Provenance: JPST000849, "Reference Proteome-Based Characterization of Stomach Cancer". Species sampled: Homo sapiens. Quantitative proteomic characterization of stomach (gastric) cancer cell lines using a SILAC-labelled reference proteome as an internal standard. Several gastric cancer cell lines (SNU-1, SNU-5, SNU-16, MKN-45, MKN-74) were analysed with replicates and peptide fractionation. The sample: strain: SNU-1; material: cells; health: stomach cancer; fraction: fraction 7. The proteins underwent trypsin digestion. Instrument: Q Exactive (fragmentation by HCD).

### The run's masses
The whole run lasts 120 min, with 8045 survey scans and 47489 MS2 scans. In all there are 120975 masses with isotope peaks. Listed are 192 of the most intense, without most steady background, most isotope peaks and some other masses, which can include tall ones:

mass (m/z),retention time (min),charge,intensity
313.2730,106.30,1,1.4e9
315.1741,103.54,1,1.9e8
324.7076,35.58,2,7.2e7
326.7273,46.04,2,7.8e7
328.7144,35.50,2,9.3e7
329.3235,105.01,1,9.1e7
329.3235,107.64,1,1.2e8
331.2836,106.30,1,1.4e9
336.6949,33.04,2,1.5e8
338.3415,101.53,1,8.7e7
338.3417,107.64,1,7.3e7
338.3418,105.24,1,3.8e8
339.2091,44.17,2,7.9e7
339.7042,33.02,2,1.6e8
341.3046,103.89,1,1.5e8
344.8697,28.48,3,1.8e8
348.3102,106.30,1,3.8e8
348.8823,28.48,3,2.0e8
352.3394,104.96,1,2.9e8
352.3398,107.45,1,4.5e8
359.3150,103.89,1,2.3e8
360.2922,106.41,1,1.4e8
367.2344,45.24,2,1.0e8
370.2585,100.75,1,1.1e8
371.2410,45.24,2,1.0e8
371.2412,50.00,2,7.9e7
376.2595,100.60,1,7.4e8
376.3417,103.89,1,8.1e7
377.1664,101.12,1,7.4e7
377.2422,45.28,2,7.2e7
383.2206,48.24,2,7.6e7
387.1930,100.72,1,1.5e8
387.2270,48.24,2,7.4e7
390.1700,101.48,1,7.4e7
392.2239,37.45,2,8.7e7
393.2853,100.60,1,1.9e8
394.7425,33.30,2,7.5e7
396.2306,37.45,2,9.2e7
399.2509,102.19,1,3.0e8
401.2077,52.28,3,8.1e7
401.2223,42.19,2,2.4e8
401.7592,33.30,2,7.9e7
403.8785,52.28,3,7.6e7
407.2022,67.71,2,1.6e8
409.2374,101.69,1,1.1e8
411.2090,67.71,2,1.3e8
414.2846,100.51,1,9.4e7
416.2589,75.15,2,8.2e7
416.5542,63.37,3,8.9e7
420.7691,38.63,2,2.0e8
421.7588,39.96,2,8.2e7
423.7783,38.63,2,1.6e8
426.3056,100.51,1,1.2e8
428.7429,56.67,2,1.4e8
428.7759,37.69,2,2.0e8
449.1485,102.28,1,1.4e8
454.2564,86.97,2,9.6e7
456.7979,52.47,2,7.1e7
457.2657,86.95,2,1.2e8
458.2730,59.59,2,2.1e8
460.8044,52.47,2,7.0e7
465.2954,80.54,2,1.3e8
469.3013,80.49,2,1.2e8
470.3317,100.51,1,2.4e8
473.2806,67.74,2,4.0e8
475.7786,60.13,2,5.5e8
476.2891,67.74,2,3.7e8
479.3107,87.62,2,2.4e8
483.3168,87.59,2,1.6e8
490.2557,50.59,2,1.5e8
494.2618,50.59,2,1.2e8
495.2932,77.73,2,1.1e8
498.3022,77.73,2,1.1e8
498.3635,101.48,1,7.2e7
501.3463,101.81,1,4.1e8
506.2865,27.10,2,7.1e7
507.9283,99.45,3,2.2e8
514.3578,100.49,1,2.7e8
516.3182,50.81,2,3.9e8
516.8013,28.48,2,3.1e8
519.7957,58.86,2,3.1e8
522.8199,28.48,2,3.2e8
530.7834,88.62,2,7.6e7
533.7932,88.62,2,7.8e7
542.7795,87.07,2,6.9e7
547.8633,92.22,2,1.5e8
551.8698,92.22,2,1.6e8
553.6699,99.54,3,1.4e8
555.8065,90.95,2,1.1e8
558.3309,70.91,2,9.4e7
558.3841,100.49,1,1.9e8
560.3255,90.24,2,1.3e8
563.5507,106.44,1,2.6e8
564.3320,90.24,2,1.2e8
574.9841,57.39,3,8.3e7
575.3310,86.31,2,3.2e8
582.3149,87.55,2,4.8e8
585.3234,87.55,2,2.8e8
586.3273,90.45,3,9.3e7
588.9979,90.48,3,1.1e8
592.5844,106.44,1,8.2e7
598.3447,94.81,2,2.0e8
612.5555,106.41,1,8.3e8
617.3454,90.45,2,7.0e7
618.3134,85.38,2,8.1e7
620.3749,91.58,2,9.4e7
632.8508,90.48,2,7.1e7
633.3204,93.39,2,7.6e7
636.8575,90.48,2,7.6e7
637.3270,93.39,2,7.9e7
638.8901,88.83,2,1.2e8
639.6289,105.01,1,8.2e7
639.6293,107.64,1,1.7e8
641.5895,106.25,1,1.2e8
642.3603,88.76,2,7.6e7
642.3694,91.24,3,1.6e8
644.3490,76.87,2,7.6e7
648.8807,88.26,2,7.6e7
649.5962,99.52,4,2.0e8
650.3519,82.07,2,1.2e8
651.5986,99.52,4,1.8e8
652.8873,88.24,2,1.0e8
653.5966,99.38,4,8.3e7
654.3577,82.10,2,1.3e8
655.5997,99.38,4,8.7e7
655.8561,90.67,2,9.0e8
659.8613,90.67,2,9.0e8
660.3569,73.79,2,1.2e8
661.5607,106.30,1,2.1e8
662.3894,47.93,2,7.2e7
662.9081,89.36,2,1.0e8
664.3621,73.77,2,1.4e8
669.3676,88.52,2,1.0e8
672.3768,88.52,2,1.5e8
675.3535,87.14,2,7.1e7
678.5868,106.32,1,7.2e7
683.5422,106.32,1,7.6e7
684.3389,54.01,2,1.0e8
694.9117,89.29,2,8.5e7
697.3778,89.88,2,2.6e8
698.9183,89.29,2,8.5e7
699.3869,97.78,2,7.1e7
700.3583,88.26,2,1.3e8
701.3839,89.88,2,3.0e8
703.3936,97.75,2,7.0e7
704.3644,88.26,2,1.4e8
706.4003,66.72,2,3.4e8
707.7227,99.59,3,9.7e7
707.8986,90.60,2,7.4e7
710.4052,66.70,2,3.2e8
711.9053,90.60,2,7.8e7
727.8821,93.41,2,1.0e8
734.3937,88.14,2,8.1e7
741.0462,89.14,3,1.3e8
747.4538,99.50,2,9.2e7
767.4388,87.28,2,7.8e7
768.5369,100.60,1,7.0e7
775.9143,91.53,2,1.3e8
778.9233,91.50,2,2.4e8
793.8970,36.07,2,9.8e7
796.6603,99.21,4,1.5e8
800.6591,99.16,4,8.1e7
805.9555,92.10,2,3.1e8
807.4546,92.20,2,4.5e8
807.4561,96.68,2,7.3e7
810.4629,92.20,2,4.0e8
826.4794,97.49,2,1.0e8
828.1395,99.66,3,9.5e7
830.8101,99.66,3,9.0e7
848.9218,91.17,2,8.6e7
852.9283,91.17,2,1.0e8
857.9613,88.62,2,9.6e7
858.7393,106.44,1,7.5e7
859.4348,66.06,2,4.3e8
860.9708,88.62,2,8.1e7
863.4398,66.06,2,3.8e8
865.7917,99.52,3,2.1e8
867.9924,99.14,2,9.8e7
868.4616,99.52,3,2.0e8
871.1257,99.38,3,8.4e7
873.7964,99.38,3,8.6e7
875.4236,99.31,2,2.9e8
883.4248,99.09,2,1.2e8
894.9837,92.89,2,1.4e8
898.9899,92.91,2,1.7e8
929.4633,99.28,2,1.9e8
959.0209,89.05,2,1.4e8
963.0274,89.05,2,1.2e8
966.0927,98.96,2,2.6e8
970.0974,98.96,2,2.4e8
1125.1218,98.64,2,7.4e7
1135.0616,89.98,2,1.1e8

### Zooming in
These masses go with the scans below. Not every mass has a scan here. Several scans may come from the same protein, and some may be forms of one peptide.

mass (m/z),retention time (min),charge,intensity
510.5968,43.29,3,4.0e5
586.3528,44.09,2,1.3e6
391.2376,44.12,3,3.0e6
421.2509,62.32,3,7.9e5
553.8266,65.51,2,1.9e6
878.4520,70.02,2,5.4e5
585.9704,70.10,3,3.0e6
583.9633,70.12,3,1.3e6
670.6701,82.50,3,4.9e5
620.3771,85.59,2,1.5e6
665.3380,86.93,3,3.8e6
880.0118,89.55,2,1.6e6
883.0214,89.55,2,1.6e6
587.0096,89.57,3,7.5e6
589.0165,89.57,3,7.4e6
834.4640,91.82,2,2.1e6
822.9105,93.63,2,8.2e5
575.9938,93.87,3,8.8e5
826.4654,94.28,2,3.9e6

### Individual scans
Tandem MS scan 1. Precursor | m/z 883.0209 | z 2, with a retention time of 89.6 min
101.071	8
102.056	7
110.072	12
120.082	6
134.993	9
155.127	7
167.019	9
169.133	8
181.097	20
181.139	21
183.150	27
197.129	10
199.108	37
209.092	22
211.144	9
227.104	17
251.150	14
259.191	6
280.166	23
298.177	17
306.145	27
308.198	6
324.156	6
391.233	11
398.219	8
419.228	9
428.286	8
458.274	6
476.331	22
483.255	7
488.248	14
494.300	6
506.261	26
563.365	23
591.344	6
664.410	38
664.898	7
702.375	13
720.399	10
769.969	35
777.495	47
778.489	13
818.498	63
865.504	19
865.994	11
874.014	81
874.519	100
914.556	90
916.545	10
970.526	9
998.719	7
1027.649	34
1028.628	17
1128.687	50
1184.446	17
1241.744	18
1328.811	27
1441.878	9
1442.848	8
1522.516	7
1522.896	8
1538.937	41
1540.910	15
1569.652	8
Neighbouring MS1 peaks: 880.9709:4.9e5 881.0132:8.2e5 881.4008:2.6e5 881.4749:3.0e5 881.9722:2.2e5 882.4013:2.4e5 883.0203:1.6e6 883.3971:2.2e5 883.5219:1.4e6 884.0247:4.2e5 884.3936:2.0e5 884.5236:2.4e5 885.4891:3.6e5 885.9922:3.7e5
Peptide call: EPPLSLTIHLTSPVVR(+6.02) - confident
Protein: Interleukin enhancer-binding factor 3 (ILF3, Q12906)
Peak assignments: 102.056 = a1, 110.072 = imm(H), 169.133 = PV-CO internal, 181.139 = y1, 183.150 = PL-CO internal, 197.129 = PV internal, 199.108 = a2, 209.092 = b2-H2O, 211.144 = PL internal, 227.104 = b2, 251.150 = IH internal, 280.166 = PLS-H2O internal, 298.177 = PLS internal, 306.145 = b3-H2O, 308.198 = PPL internal, 324.156 = b3, 419.228 = b4-H2O, 476.331 = y4, 506.261 = b5-H2O, 563.365 = y5, 664.410 = y6, 664.898 = y12^2, 720.399 = b7-H2O, 769.969 = y14^2, 777.495 = y7, 818.498 = y15^2, 874.014 = precursor-H2O^2, 874.519 = precursor-NH3^2, 914.556 = y8, 970.526 = b9-H2O, 1027.649 = y9, 1128.687 = y10, 1328.811 = y12, 1441.878 = y13, 1538.937 = y14

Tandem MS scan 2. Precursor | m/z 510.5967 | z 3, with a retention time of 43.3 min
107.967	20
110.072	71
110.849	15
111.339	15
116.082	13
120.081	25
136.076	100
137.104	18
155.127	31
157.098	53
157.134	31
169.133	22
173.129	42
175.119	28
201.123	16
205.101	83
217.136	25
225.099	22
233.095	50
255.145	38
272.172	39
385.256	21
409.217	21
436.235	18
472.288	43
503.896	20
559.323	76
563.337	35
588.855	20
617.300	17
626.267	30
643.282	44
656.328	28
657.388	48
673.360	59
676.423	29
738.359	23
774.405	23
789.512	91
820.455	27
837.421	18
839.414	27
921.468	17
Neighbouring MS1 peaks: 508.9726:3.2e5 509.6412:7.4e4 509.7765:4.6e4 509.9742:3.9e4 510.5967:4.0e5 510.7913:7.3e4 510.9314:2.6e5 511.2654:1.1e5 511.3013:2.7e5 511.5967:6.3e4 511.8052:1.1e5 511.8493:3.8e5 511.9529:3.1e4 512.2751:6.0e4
Peptide call: LMHSSSLTNSSIPR - confident
Protein: 3',5'-cyclic-AMP phosphodiesterase 4D (PDE4D, Q08499)
Peak assignments: 110.072 = imm(H), 175.119 = y1, 217.136 = a2, 255.145 = y2-NH3, 272.172 = y2, 385.256 = y3, 472.288 = y4, 559.323 = y5, 643.282 = b6, 656.328 = y6-NH3, 673.360 = y6, 738.359 = b7-H2O, 774.405 = y7, 839.414 = b8-H2O

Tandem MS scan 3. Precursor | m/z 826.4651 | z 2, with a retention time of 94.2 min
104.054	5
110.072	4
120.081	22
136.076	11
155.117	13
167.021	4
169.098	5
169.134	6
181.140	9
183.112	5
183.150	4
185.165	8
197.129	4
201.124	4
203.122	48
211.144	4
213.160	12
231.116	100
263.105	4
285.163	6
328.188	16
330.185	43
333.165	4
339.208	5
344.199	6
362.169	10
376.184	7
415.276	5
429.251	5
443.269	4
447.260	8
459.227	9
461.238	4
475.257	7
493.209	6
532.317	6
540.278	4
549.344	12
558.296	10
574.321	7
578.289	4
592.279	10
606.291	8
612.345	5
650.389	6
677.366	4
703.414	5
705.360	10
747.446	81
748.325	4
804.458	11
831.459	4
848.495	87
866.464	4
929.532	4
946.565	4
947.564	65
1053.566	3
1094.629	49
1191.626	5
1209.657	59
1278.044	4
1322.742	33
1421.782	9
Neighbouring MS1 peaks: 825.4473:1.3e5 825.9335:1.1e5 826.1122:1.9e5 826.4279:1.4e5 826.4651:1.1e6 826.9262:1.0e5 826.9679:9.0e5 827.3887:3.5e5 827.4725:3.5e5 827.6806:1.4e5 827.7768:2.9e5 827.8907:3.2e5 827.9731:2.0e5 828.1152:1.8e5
Peptide call: VMVLDFVTPTPLGTR(+6.02) - confident
Protein: Thioredoxin reductase 1, cytoplasmic (TXNRD1, Q16881)
Peak assignments: 104.054 = imm(M), 120.081 = imm(F), 181.140 = y1, 183.112 = VT-H2O internal, 183.150 = PL-CO internal, 185.165 = VL-CO internal, 201.124 = VT internal, 203.122 = a2, 211.144 = PL internal, 213.160 = VL internal, 231.116 = b2, 263.105 = DF internal, 328.188 = VLD internal, 330.185 = b3, 339.208 = y3, 344.199 = MVL internal, 362.169 = DFV internal, 376.184 = LDF internal, 415.276 = a4, 443.269 = b4, 459.227 = MVLD internal, 475.257 = VLDF internal, 532.317 = y5-NH3, 549.344 = y5, 558.296 = b5, 650.389 = y6, 677.366 = a6, 705.360 = b6, 747.446 = y7, 831.459 = y8-NH3, 848.495 = y8, 947.564 = y9, 1094.629 = y10, 1209.657 = y11, 1322.742 = y12

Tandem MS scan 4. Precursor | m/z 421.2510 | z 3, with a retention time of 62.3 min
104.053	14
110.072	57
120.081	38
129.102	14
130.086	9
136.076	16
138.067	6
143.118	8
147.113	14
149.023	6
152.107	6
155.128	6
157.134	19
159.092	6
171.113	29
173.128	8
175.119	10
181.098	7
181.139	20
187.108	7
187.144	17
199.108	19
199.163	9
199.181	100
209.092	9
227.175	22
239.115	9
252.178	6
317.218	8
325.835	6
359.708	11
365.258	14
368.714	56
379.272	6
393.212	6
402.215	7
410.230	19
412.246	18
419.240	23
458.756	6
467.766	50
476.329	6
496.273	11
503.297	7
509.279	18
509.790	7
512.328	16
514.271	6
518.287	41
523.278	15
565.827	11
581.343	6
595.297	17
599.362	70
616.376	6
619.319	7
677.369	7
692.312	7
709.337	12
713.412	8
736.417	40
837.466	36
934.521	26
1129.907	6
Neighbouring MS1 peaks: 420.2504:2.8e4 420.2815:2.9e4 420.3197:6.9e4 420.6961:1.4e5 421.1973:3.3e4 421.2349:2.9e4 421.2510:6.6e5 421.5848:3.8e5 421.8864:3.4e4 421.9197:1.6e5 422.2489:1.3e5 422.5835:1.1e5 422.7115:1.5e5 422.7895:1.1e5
Peptide call: LLTPTHSFLAR(+6.02) - confident
Protein: Ensconsin (MAP7, Q14244)
Peak assignments: 110.072 = imm(H), 120.081 = imm(F), 171.113 = TP-CO internal, 181.098 = TP-H2O internal, 181.139 = y1, 199.108 = TP internal, 199.181 = a2, 227.175 = b2, 239.115 = TH internal, 252.178 = y2, 359.708 = y6-H2O^2, 365.258 = y3, 368.714 = y6^2, 410.230 = y7-H2O^2, 419.240 = y7^2, 458.756 = y8-H2O^2, 467.766 = y8^2, 509.279 = y9-H2O^2, 512.328 = y4, 518.287 = y9^2, 565.827 = y10-H2O^2, 581.343 = y5-H2O, 599.362 = y5, 736.417 = y6, 837.466 = y7, 934.521 = y8

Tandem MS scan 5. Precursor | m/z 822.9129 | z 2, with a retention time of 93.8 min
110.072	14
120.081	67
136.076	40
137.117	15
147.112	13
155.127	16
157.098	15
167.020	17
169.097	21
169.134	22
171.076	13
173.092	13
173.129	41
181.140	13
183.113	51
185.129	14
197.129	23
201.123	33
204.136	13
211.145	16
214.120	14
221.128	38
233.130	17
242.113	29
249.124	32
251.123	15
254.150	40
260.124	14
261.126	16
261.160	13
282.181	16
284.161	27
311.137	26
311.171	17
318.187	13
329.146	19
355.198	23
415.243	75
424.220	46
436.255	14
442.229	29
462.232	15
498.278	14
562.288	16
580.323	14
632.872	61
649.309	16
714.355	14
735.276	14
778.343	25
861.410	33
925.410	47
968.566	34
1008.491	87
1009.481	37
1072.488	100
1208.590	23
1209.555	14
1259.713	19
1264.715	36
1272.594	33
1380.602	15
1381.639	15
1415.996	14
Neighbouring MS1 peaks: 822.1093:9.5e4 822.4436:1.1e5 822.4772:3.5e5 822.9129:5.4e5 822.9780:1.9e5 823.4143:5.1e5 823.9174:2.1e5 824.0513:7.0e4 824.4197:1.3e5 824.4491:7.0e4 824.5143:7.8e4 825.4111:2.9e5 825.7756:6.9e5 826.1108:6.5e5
Peptide call: ISATSIFFESM(+15.99)PYK(+8.01) - fairly confident
Protein: Serine hydroxymethyltransferase, mitochondrial (SHMT2, P34897) (or a close relative)
Peak assignments: 120.081 = imm(F), 136.076 = imm(Y), 137.117 = y1-H2O, 155.127 = y1, 173.129 = a2, 183.113 = b2-H2O, 201.123 = b2, 242.113 = SAT-H2O internal, 254.150 = b3-H2O, 260.124 = SAT internal, 318.187 = y2, 355.198 = b4-H2O, 415.243 = y3, 442.229 = b5-H2O, 498.278 = y4-CH4SO, 562.288 = y4, 649.309 = y5, 714.355 = y6-CH4SO, 778.343 = y6, 925.410 = y7, 1008.491 = y8-CH4SO, 1072.488 = y8, 1272.594 = y10

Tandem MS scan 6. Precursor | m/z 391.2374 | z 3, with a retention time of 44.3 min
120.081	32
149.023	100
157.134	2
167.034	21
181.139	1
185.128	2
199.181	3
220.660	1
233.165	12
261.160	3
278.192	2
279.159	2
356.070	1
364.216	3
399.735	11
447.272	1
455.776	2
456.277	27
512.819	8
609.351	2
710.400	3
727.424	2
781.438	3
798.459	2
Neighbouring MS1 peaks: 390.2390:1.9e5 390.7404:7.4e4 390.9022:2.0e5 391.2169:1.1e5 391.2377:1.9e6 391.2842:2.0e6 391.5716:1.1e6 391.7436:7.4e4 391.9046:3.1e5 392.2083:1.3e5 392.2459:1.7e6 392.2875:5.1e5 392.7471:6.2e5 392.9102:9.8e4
Peptide call: FLIATGER(+6.02)PR(+6.02) - confident
Protein: Thioredoxin reductase 1, cytoplasmic (TXNRD1, Q16881)
Peak assignments: 120.081 = imm(F), 157.134 = IA-CO internal, 181.139 = y1, 185.128 = IA internal, 220.660 = y3^2, 233.165 = a2, 261.160 = b2, 278.192 = y2, 364.216 = y6^2, 399.735 = y7^2, 447.272 = y8-H2O^2, 456.277 = y8^2, 512.819 = y9^2, 609.351 = y5-NH3, 710.400 = y6-NH3, 727.424 = y6, 781.438 = y7-NH3, 798.459 = y7

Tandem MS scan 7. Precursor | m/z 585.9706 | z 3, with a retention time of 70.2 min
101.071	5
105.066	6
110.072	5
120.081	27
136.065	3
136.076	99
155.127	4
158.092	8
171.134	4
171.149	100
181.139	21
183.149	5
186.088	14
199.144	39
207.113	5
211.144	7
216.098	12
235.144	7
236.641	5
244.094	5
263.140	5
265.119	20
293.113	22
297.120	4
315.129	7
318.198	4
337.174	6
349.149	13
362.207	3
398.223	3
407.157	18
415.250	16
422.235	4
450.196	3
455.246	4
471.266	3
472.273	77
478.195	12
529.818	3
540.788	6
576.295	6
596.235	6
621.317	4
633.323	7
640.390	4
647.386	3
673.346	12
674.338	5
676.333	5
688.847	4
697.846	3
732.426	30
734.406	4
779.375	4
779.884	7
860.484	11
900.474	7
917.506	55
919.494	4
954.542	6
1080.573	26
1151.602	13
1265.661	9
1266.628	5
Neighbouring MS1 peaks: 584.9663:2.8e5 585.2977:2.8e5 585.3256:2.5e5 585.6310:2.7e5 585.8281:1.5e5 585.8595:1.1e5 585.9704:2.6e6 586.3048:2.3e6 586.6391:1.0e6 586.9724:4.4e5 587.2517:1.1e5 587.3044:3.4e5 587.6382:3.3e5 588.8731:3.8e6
Peptide call: VVYENAYGQFIGPHR(+6.02) - confident
Protein: Thioredoxin reductase 1, cytoplasmic (TXNRD1, Q16881)
Peak assignments: 101.071 = imm(Q), 110.072 = imm(H), 120.081 = imm(F), 136.076 = imm(Y), 158.092 = NA-CO internal, 171.149 = a2, 181.139 = y1, 186.088 = NA internal, 199.144 = b2, 216.098 = EN-CO internal, 235.144 = VY-CO internal, 236.641 = y4^2, 244.094 = EN internal, 263.140 = VY internal, 265.119 = YE-CO internal, 293.113 = YE internal, 297.120 = ENA-H2O internal, 315.129 = ENA internal, 318.198 = y2, 349.149 = NAY internal, 362.207 = b3, 398.223 = y3-NH3, 407.157 = YEN internal, 415.250 = y3, 422.235 = y7-NH3^2, 455.246 = y4-NH3, 472.273 = y4, 478.195 = YENA internal, 540.788 = y9^2, 633.323 = y11^2, 676.333 = b6, 688.847 = y12-H2O^2, 697.846 = y12^2, 732.426 = y6, 779.375 = y13^2, 860.484 = y7, 900.474 = y8-NH3, 917.506 = y8, 1080.573 = y9, 1151.602 = y10, 1265.661 = y11, 1266.628 = b11-H2O

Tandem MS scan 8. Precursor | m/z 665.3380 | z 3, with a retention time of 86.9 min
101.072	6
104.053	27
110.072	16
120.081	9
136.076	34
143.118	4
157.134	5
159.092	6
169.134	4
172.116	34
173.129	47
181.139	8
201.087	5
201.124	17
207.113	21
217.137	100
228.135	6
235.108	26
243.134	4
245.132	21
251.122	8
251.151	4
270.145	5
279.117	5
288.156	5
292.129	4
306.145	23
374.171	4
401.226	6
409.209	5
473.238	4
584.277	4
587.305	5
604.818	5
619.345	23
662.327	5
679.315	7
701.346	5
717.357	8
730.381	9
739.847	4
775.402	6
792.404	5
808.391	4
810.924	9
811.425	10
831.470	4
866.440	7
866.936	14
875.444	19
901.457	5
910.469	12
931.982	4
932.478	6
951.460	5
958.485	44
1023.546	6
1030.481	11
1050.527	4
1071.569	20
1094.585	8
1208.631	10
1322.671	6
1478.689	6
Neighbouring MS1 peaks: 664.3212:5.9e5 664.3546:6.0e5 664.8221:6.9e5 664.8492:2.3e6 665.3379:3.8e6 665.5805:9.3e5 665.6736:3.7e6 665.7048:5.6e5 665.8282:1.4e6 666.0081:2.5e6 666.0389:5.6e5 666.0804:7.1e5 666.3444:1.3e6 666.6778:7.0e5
Peptide call: MIEAVQNHIGSLNWGYR(+6.02) - confident
Protein: Thioredoxin reductase 1, cytoplasmic (TXNRD1, Q16881)
Peak assignments: 101.072 = imm(Q), 104.053 = imm(M), 110.072 = imm(H), 136.076 = imm(Y), 159.092 = imm(W), 173.129 = SL-CO internal, 181.139 = y1, 201.087 = EA internal, 201.124 = SL internal, 217.137 = a2, 228.135 = VQ internal, 243.134 = IE internal, 245.132 = b2, 251.151 = HI internal, 374.171 = b3, 401.226 = y3, 587.305 = y4, 604.818 = y10^2, 701.346 = y5, 717.357 = y12-NH3^2, 775.402 = y13^2, 810.924 = y14^2, 811.425 = y14^2 isotope, 866.440 = y15-H2O^2, 866.936 = y15-NH3^2, 875.444 = y15^2, 901.457 = y7, 931.982 = y16^2, 932.478 = y16^2 isotope, 958.485 = y8, 1071.569 = y9, 1208.631 = y10, 1322.671 = y11

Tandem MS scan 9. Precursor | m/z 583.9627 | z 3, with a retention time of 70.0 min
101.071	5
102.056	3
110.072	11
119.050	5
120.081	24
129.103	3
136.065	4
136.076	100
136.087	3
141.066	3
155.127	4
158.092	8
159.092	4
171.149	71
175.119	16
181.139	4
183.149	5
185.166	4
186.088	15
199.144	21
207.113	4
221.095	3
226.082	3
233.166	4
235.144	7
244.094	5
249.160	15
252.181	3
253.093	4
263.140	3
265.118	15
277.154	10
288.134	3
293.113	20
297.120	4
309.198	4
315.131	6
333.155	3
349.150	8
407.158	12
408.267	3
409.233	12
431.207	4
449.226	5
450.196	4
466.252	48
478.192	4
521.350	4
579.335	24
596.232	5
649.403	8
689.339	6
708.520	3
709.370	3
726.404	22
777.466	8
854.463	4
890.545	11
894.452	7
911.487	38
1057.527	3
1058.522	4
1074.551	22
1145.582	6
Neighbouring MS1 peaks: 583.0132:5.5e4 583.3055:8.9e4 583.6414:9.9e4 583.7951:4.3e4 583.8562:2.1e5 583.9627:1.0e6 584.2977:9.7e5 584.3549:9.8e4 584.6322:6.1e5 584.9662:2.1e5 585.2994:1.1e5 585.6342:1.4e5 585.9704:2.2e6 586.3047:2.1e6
Relative to scan 7, this peptide measures about 6.02 Da lighter. Recurring here: that scan's b2. Moved by the same mass: scan 7's y1 to 175.119, y3 to 409.233, y4 to 466.252, y6 to 726.404, y7 to 854.463.
Peptide call: VVYENAYGQFIGPHR - confident
Protein: Thioredoxin reductase 1, cytoplasmic (TXNRD1, Q16881)
Peak assignments: 101.071 = imm(Q), 102.056 = imm(E), 110.072 = imm(H), 120.081 = imm(F), 136.076 = imm(Y), 158.092 = y1-NH3, 171.149 = a2, 175.119 = y1, 186.088 = NA internal, 199.144 = b2, 226.082 = EN-H2O internal, 235.144 = VY-CO internal, 244.094 = EN internal, 263.140 = VY internal, 265.118 = YE-CO internal, 293.113 = YE internal, 297.120 = ENA-H2O internal, 315.131 = ENA internal, 333.155 = GQF internal, 349.150 = NAY internal, 407.158 = YEN internal, 409.233 = y3, 449.226 = y4-NH3, 466.252 = y4, 478.192 = YENA internal, 579.335 = y5, 709.370 = y6-NH3, 726.404 = y6, 854.463 = y7, 894.452 = y8-NH3, 911.487 = y8, 1057.527 = y9-NH3, 1058.522 = y9-NH3 isotope, 1074.551 = y9, 1145.582 = y10

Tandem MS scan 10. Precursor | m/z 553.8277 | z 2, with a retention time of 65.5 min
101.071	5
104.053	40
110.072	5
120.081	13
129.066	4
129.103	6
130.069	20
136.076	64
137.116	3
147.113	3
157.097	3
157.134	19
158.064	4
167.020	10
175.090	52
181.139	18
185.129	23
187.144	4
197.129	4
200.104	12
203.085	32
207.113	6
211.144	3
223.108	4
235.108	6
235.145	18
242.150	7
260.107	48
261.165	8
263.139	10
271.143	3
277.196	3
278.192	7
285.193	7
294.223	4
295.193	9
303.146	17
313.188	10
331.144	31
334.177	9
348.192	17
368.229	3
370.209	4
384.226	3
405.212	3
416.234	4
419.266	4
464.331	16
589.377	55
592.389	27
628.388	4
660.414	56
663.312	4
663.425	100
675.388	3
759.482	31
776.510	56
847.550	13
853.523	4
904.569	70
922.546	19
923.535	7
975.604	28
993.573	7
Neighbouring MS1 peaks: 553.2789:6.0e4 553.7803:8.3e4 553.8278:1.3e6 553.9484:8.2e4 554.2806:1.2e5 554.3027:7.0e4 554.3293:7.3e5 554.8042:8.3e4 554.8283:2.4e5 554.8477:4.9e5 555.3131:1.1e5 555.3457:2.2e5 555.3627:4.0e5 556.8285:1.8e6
Peptide call: MAGAIAQGLIR(+6.02) - confident
Protein: Pyrroline-5-carboxylate reductase 3 (PYCR3, Q53H96)
Peak assignments: 101.071 = imm(Q), 104.053 = imm(M), 129.066 = AG internal, 157.134 = AI-CO internal, 175.090 = a2, 181.139 = y1, 185.129 = AI internal, 200.104 = AQ internal, 203.085 = b2, 242.150 = GAI internal, 260.107 = b3, 277.196 = y2-NH3, 294.223 = y2, 313.188 = IAQ internal, 331.144 = b4, 370.209 = IAQG internal, 384.226 = AIAQ internal, 464.331 = y4, 592.389 = y5, 663.425 = y6, 759.482 = y7-NH3, 776.510 = y7, 847.550 = y8, 904.569 = y9, 975.604 = y10

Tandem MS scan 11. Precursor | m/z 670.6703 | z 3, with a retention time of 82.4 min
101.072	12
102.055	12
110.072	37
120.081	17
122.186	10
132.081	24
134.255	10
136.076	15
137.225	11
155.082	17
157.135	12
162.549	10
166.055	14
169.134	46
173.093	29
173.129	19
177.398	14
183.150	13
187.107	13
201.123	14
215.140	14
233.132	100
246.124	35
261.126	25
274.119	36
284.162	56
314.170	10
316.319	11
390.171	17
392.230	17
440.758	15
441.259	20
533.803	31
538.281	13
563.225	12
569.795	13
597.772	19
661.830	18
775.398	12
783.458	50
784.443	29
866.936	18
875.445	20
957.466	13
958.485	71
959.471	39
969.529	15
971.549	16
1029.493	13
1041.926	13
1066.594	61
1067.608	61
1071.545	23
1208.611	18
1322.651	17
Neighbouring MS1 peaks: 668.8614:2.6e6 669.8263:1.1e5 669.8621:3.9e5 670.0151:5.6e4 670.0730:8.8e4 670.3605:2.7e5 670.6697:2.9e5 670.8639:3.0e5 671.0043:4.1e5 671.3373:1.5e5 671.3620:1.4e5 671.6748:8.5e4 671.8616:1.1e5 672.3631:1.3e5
Peptide call: M(+15.99)IEAVQNHIGSLNWGYR(+6.02) - tentative
Protein: Thioredoxin reductase 1, cytoplasmic (TXNRD1, Q16881), if the peptide is right
Peak assignments: 101.072 = imm(Q), 102.055 = imm(E), 110.072 = imm(H), 136.076 = imm(Y), 233.132 = a2, 261.126 = b2, 314.170 = IEA internal, 390.171 = b3, 661.830 = y11^2, 775.398 = y13^2, 866.936 = y15-NH3^2, 875.445 = y15^2, 958.485 = y8, 1208.611 = y10, 1322.651 = y11

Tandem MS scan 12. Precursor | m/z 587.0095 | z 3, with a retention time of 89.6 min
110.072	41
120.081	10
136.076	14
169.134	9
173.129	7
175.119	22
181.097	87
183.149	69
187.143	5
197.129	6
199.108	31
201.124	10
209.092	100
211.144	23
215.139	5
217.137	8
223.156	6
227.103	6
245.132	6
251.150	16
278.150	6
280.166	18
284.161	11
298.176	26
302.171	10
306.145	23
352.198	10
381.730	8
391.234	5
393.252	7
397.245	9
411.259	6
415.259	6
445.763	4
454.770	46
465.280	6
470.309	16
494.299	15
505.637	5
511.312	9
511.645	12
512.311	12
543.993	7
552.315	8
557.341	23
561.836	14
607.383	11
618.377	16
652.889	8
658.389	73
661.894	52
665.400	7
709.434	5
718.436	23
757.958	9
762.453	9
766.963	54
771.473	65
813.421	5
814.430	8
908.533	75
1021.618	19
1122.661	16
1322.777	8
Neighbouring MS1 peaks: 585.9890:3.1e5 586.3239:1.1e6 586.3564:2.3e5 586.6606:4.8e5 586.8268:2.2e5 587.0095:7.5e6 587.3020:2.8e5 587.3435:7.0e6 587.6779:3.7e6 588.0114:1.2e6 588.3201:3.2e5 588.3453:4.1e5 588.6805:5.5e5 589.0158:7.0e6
Against scan 1, the neutral mass is about 6.02 Da lighter. Recurring here: scan 1's b2. Moved by the same mass: scan 1's y1 to 175.119, y4 to 470.309, y5 to 557.341, y6 to 658.389, y7 to 771.473.
Peptide call: EPPLSLTIHLTSPVVR - confident
Protein: Interleukin enhancer-binding factor 3 (ILF3, Q12906)
Peak assignments: 110.072 = imm(H), 169.134 = PV-CO internal, 173.129 = LS-CO internal, 175.119 = y1, 183.149 = PL-CO internal, 187.143 = LT-CO internal, 197.129 = PV internal, 199.108 = a2, 201.124 = LS internal, 209.092 = b2-H2O, 211.144 = PL internal, 215.139 = LT internal, 223.156 = IH-CO internal, 227.103 = b2, 251.150 = IH internal, 280.166 = PLS-H2O internal, 284.161 = SPV internal, 298.176 = PLS internal, 302.171 = SLT internal, 306.145 = b3-H2O, 352.198 = TIH internal, 411.259 = PLSL internal, 445.763 = y8-H2O^2, 454.770 = y8^2, 465.280 = LTIH internal, 470.309 = y4, 511.312 = y9^2, 511.645 = y14^3, 512.311 = PLSLT internal, 543.993 = y15^3, 557.341 = y5, 561.836 = y10^2, 618.377 = y11^2, 652.889 = y12-H2O^2, 658.389 = y6, 661.894 = y12^2, 709.434 = y13-H2O^2, 718.436 = y13^2, 757.958 = y14-H2O^2, 766.963 = y14^2, 771.473 = y7, 908.533 = y8, 1021.618 = y9, 1122.661 = y10, 1322.777 = y12

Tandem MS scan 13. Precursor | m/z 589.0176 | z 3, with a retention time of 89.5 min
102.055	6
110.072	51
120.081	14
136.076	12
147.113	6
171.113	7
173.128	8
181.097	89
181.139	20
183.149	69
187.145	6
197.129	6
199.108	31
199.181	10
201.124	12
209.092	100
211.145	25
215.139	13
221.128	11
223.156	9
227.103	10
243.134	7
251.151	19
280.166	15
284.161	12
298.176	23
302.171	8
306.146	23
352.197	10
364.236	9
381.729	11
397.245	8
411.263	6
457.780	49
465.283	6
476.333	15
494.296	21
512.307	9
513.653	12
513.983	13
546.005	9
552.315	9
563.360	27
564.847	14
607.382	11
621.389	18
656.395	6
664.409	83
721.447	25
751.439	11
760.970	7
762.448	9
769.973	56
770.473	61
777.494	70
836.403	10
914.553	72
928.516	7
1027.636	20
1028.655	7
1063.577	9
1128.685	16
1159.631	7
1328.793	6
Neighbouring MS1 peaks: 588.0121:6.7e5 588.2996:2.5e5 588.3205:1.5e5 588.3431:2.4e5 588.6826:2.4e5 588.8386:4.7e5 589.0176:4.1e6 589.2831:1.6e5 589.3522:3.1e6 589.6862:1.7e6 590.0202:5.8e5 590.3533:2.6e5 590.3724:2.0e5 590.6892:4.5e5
The same neutral mass as scan 1, in a different charge state and at about the same time. Recurring here: that scan's y5, y6, y7, y8, y9, y10, y12 and y14^2.
Peptide call: EPPLSLTIHLTSPVVR(+6.02) - confident
Protein: Interleukin enhancer-binding factor 3 (ILF3, Q12906)
Peak assignments: 102.055 = a1, 110.072 = imm(H), 173.128 = LS-CO internal, 181.139 = y1, 183.149 = PL-CO internal, 187.145 = LT-CO internal, 197.129 = PV internal, 199.108 = a2, 201.124 = LS internal, 209.092 = b2-H2O, 211.145 = PL internal, 215.139 = LT internal, 223.156 = IH-CO internal, 227.103 = b2, 251.151 = IH internal, 280.166 = PLS-H2O internal, 284.161 = SPV internal, 298.176 = PLS internal, 302.171 = SLT internal, 306.146 = b3-H2O, 352.197 = TIH internal, 364.236 = IHL internal, 411.263 = PLSL internal, 457.780 = y8^2, 465.283 = LTIH internal, 476.333 = y4, 512.307 = PLSLT internal, 513.653 = y14^3, 513.983 = y14^3 isotope, 546.005 = y15^3, 563.360 = y5, 564.847 = y10^2, 621.389 = y11^2, 656.395 = y12-NH3^2, 664.409 = y6, 721.447 = y13^2, 760.970 = y14-H2O^2, 769.973 = y14^2, 770.473 = y14^2 isotope, 777.494 = y7, 914.553 = y8, 1027.636 = y9, 1128.685 = y10, 1328.793 = y12

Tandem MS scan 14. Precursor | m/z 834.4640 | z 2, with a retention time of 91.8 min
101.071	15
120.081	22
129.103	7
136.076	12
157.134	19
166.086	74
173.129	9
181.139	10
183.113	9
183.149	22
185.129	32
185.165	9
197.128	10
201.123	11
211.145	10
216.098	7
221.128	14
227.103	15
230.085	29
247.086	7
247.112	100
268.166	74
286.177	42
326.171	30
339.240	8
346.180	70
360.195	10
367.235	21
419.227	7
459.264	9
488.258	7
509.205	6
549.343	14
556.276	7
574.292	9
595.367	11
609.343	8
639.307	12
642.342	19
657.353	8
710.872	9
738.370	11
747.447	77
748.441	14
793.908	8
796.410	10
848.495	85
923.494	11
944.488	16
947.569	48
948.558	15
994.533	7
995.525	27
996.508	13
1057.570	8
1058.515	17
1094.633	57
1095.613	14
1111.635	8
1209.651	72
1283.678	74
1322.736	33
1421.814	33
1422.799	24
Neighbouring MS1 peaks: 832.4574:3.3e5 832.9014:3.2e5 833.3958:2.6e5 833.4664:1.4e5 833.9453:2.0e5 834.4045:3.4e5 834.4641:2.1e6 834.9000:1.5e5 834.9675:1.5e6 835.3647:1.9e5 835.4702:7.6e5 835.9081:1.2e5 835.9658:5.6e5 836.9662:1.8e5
Relative to scan 3, the neutral mass is about 16.00 Da heavier. Shared peaks include scan 3's y1, y5, y7, y8, y9, y10, y11 and y12. Moved by the same mass: scan 3's b2 to 247.112, b3 to 346.180, b4 to 459.264, b5 to 574.292.
Peptide call: VM(+15.99)VLDFVTPTPLGTR(+6.02) - confident
Protein: Thioredoxin reductase 1, cytoplasmic (TXNRD1, Q16881)
Peak assignments: 120.081 = imm(F), 173.129 = VT-CO internal, 181.139 = y1, 183.113 = b2-CH4SO, 183.149 = PL-CO internal, 201.123 = VT internal, 211.145 = PL internal, 247.112 = b2, 268.166 = PLG internal, 346.180 = b3, 360.195 = M(+15.99)VL internal, 459.264 = b4, 549.343 = y5, 556.276 = b5-H2O, 574.292 = b5, 747.447 = y7, 848.495 = y8, 947.569 = y9, 1094.633 = y10, 1209.651 = y11, 1322.736 = y12, 1421.814 = y13

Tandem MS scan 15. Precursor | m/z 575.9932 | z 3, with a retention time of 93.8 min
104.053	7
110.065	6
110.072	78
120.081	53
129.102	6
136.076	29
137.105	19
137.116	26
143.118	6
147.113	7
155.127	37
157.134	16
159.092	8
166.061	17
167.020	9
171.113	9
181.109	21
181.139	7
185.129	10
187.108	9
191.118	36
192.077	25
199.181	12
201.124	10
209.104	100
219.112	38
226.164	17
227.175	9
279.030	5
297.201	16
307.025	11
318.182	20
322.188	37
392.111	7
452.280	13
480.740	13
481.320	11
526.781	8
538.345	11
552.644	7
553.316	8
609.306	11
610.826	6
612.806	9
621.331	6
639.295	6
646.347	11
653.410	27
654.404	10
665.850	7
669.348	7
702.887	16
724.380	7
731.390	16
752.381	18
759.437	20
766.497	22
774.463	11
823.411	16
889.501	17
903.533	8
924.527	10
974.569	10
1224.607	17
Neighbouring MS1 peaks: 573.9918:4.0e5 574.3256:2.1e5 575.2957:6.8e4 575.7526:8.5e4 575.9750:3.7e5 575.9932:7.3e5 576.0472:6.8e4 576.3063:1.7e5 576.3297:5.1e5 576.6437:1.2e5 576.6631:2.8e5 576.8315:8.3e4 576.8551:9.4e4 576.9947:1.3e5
Peptide call: AHLLADMAHISGLVAAK(+8.01) - confident
Protein: Serine hydroxymethyltransferase, mitochondrial (SHMT2, P34897)
Peak assignments: 104.053 = imm(M), 110.072 = imm(H), 137.116 = y1-H2O, 143.118 = GL-CO internal, 155.127 = y1, 157.134 = LA-CO internal, 171.113 = GL internal, 181.109 = a2, 185.129 = LA internal, 199.181 = LL-CO internal, 201.124 = IS internal, 209.104 = b2, 226.164 = y2, 227.175 = LL internal, 297.201 = y3, 322.188 = b3, 452.280 = y9^2, 480.740 = b9^2, 553.316 = y11^2, 609.306 = b12^2, 610.826 = y12^2, 621.331 = b6, 646.347 = y13^2, 653.410 = y7, 665.850 = b13^2, 702.887 = y14^2, 724.380 = a7, 752.381 = b7, 759.437 = y15^2, 766.497 = y8, 823.411 = b8, 903.533 = y9, 974.569 = y10

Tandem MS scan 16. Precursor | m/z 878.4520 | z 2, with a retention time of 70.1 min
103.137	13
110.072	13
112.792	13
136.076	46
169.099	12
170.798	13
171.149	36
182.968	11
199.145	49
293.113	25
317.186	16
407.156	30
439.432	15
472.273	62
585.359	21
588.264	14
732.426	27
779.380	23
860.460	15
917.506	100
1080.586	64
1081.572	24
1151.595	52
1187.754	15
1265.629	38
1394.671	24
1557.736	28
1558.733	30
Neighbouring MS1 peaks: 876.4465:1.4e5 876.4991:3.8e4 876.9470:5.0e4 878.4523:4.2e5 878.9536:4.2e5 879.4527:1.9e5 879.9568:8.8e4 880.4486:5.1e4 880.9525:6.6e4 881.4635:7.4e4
The same neutral mass as scan 7, at another charge and at about the same time. The peaks in common include that scan's b2, y4, y6, y8, y9, y10 and y13^2.
Peptide call: VVYENAYGQFIGPHR(+6.02) - confident
Protein: Thioredoxin reductase 1, cytoplasmic (TXNRD1, Q16881)
Peak assignments: 110.072 = imm(H), 136.076 = imm(Y), 171.149 = a2, 199.145 = b2, 293.113 = YE internal, 407.156 = YEN internal, 472.273 = y4, 585.359 = y5, 588.264 = b5-NH3, 732.426 = y6, 779.380 = y13^2, 917.506 = y8, 1080.586 = y9, 1151.595 = y10, 1265.629 = y11, 1394.671 = y12, 1557.736 = y13, 1558.733 = b14-NH3

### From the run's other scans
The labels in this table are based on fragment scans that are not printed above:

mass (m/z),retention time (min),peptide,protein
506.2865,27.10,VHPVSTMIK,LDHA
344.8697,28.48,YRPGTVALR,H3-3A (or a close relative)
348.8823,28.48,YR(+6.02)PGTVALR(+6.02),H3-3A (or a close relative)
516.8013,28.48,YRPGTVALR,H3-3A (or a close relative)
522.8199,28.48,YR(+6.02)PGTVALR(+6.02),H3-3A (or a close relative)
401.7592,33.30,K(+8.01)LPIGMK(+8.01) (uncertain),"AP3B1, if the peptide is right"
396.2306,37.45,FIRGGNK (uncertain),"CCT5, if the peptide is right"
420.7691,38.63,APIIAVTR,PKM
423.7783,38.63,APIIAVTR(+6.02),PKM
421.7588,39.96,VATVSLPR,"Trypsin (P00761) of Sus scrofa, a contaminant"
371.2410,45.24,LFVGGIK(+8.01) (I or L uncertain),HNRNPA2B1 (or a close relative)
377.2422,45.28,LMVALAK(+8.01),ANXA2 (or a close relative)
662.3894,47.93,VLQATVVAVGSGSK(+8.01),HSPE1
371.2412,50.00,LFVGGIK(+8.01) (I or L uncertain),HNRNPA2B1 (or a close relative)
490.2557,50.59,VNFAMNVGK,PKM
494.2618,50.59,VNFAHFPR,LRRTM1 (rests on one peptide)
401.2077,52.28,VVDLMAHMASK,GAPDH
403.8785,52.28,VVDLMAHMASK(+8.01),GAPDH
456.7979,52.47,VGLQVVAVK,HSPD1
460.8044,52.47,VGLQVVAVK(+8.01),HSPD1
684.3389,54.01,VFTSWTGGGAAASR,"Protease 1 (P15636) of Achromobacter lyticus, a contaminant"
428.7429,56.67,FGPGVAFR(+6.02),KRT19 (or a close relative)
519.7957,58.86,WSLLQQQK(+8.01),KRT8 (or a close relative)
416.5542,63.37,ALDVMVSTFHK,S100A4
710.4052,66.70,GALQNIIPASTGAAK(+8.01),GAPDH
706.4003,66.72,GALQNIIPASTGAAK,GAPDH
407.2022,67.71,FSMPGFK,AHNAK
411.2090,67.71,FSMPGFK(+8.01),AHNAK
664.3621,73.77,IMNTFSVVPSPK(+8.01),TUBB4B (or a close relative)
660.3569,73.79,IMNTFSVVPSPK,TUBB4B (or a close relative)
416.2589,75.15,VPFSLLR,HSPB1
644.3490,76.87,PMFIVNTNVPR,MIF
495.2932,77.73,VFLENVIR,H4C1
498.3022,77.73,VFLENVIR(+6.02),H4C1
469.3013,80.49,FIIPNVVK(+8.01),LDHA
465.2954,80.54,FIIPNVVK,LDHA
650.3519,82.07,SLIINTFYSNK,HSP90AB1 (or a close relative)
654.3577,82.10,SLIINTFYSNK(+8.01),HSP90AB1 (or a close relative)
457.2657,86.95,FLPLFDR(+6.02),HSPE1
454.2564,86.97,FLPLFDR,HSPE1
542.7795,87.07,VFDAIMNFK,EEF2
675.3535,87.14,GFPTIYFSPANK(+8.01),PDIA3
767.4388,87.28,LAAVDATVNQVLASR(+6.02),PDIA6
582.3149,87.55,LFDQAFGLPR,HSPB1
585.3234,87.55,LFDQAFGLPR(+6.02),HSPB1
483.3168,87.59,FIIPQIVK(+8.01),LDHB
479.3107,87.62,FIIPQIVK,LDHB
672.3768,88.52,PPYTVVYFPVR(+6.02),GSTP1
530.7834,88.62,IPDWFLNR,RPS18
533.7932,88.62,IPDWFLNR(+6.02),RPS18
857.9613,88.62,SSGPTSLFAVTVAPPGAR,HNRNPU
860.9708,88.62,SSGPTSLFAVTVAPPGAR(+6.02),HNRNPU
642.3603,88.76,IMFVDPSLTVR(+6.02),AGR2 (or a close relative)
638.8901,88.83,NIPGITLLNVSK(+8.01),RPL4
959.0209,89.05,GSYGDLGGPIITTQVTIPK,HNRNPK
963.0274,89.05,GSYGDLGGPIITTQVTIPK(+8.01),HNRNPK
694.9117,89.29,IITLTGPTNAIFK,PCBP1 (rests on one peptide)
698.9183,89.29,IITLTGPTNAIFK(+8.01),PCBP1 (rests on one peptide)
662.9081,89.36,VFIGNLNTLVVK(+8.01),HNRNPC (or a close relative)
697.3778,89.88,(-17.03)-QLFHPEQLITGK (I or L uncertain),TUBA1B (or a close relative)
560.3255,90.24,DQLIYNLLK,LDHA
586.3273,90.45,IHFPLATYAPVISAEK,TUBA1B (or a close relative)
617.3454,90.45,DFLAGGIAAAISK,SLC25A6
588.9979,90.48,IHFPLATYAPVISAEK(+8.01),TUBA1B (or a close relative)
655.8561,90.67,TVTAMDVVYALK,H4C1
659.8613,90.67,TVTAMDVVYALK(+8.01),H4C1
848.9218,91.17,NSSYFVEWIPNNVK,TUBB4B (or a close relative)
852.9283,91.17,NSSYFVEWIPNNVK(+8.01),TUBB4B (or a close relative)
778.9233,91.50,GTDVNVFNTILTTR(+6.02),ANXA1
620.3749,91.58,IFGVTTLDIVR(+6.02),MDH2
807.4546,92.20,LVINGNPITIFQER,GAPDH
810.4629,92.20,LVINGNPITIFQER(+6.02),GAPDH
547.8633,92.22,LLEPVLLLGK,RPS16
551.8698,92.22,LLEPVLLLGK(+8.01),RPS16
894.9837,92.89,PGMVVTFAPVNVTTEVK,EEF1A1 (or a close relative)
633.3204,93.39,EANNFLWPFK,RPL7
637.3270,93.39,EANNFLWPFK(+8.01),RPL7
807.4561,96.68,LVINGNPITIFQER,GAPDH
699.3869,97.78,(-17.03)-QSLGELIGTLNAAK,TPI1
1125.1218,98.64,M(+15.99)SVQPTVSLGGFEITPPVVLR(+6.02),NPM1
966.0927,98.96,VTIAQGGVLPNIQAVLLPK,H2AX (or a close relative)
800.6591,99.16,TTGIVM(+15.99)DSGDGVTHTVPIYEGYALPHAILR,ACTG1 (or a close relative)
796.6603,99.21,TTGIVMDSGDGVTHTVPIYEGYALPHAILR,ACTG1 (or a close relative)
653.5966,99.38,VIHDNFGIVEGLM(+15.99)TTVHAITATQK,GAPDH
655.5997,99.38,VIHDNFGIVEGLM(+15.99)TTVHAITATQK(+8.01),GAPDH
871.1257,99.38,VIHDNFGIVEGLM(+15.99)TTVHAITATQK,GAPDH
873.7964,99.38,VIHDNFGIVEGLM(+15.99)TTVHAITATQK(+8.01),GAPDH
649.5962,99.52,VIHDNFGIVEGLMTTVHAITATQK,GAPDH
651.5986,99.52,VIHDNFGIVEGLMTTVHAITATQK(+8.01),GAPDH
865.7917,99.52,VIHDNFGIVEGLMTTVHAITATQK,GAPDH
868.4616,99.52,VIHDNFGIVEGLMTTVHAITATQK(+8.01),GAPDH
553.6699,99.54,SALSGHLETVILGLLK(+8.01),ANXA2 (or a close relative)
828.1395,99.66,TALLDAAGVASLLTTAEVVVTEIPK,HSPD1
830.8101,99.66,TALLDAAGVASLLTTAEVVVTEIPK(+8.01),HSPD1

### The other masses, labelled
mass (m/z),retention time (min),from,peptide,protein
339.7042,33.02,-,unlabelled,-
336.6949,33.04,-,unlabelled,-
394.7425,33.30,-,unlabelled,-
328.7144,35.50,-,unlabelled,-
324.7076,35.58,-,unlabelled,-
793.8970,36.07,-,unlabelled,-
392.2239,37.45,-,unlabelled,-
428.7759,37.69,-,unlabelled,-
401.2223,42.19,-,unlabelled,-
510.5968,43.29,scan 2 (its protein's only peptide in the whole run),LMHSSSLTNSSIPR,PDE4D (rests on one peptide)
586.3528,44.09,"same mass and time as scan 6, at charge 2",FLIATGER(+6.02)PR(+6.02),TXNRD1
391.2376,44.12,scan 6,FLIATGER(+6.02)PR(+6.02),TXNRD1
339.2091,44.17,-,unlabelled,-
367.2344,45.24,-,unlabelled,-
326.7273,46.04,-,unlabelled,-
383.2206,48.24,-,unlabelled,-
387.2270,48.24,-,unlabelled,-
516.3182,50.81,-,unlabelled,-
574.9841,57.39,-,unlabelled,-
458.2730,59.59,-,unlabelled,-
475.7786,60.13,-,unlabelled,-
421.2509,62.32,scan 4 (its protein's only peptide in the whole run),LLTPTHSFLAR(+6.02),MAP7 (rests on one peptide)
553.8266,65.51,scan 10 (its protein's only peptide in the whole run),MAGAIAQGLIR(+6.02),PYCR3 (rests on one peptide)
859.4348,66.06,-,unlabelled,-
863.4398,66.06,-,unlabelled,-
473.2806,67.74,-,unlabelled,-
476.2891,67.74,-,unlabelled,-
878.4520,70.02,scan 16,VVYENAYGQFIGPHR(+6.02),TXNRD1
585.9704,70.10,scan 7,VVYENAYGQFIGPHR(+6.02),TXNRD1
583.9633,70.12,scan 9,VVYENAYGQFIGPHR,TXNRD1
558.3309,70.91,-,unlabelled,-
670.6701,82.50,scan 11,M(+15.99)IEAVQNHIGSLNWGYR(+6.02) (only a guess),"TXNRD1, if the peptide is right"
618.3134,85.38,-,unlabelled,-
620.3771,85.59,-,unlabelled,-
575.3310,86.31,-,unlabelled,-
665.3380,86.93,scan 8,MIEAVQNHIGSLNWGYR(+6.02),TXNRD1
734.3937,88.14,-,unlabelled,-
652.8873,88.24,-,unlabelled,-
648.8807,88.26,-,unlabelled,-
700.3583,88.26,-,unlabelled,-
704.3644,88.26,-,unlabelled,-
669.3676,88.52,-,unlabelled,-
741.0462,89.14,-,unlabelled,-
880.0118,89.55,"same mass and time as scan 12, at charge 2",EPPLSLTIHLTSPVVR,ILF3
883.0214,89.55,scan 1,EPPLSLTIHLTSPVVR(+6.02),ILF3
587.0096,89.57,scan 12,EPPLSLTIHLTSPVVR,ILF3
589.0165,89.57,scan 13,EPPLSLTIHLTSPVVR(+6.02),ILF3
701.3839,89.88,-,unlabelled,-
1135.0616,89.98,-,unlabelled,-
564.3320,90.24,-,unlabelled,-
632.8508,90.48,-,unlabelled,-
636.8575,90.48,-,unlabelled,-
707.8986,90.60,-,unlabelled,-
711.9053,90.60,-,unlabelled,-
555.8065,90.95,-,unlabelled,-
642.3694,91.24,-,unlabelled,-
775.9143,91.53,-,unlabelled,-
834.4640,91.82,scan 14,VM(+15.99)VLDFVTPTPLGTR(+6.02),TXNRD1
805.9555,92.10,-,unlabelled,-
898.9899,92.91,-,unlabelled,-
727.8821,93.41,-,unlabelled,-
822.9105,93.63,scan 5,ISATSIFFESM(+15.99)PYK(+8.01),SHMT2 (or a close relative)
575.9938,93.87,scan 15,AHLLADMAHISGLVAAK(+8.01),SHMT2
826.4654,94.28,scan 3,VMVLDFVTPTPLGTR(+6.02),TXNRD1
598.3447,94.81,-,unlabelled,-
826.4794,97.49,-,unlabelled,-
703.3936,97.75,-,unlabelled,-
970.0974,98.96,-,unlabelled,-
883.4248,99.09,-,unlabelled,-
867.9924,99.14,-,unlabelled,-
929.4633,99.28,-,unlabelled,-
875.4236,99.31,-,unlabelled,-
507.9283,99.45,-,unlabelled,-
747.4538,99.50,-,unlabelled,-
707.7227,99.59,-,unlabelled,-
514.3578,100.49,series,"probably a PEG-type polymer or detergent, in a series with steps of C2H4O",-
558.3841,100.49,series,"probably a PEG-type polymer or detergent, in a series with steps of C2H4O",-
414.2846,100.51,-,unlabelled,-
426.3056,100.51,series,"probably a PEG-type polymer or detergent, in a series with steps of C2H4O",-
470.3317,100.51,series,"probably a PEG-type polymer or detergent, in a series with steps of C2H4O",-
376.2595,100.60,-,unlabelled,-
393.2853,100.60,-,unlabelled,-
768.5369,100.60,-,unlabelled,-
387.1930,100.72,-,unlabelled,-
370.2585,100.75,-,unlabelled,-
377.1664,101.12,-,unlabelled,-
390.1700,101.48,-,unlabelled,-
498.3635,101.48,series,"probably a PEG-type polymer or detergent, in a series with steps of C2H4O",-
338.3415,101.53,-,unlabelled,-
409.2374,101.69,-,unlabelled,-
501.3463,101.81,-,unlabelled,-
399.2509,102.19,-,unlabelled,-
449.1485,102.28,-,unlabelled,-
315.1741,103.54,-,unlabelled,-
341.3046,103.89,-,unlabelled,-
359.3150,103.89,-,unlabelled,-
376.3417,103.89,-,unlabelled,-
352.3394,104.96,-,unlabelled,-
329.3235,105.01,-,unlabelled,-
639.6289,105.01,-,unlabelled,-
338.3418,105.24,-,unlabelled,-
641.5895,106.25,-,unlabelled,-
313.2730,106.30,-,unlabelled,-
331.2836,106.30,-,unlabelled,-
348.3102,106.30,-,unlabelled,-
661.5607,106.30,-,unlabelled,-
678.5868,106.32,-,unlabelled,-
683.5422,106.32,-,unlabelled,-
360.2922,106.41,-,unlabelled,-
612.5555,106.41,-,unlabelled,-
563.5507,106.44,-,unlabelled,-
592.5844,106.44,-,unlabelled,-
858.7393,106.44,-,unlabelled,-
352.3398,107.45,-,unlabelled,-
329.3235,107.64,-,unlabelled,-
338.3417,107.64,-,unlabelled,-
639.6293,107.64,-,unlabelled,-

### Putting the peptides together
- Scans 3, 6, 7, 8, 9, 14 and 16: 4 peptides of Thioredoxin reductase 1, cytoplasmic (TXNRD1, Q16881). These scans cover residues 188-202, 251-267, 275-289 and 307-316 of its 649 residues. Scan 11 may belong here too.
- Scans 5 and 15: 2 peptides of Serine hydroxymethyltransferase, mitochondrial (SHMT2, P34897). These scans cover residues 183-196 and 246-262 of its 504 residues. 1 of the peptides could also come from a close relative.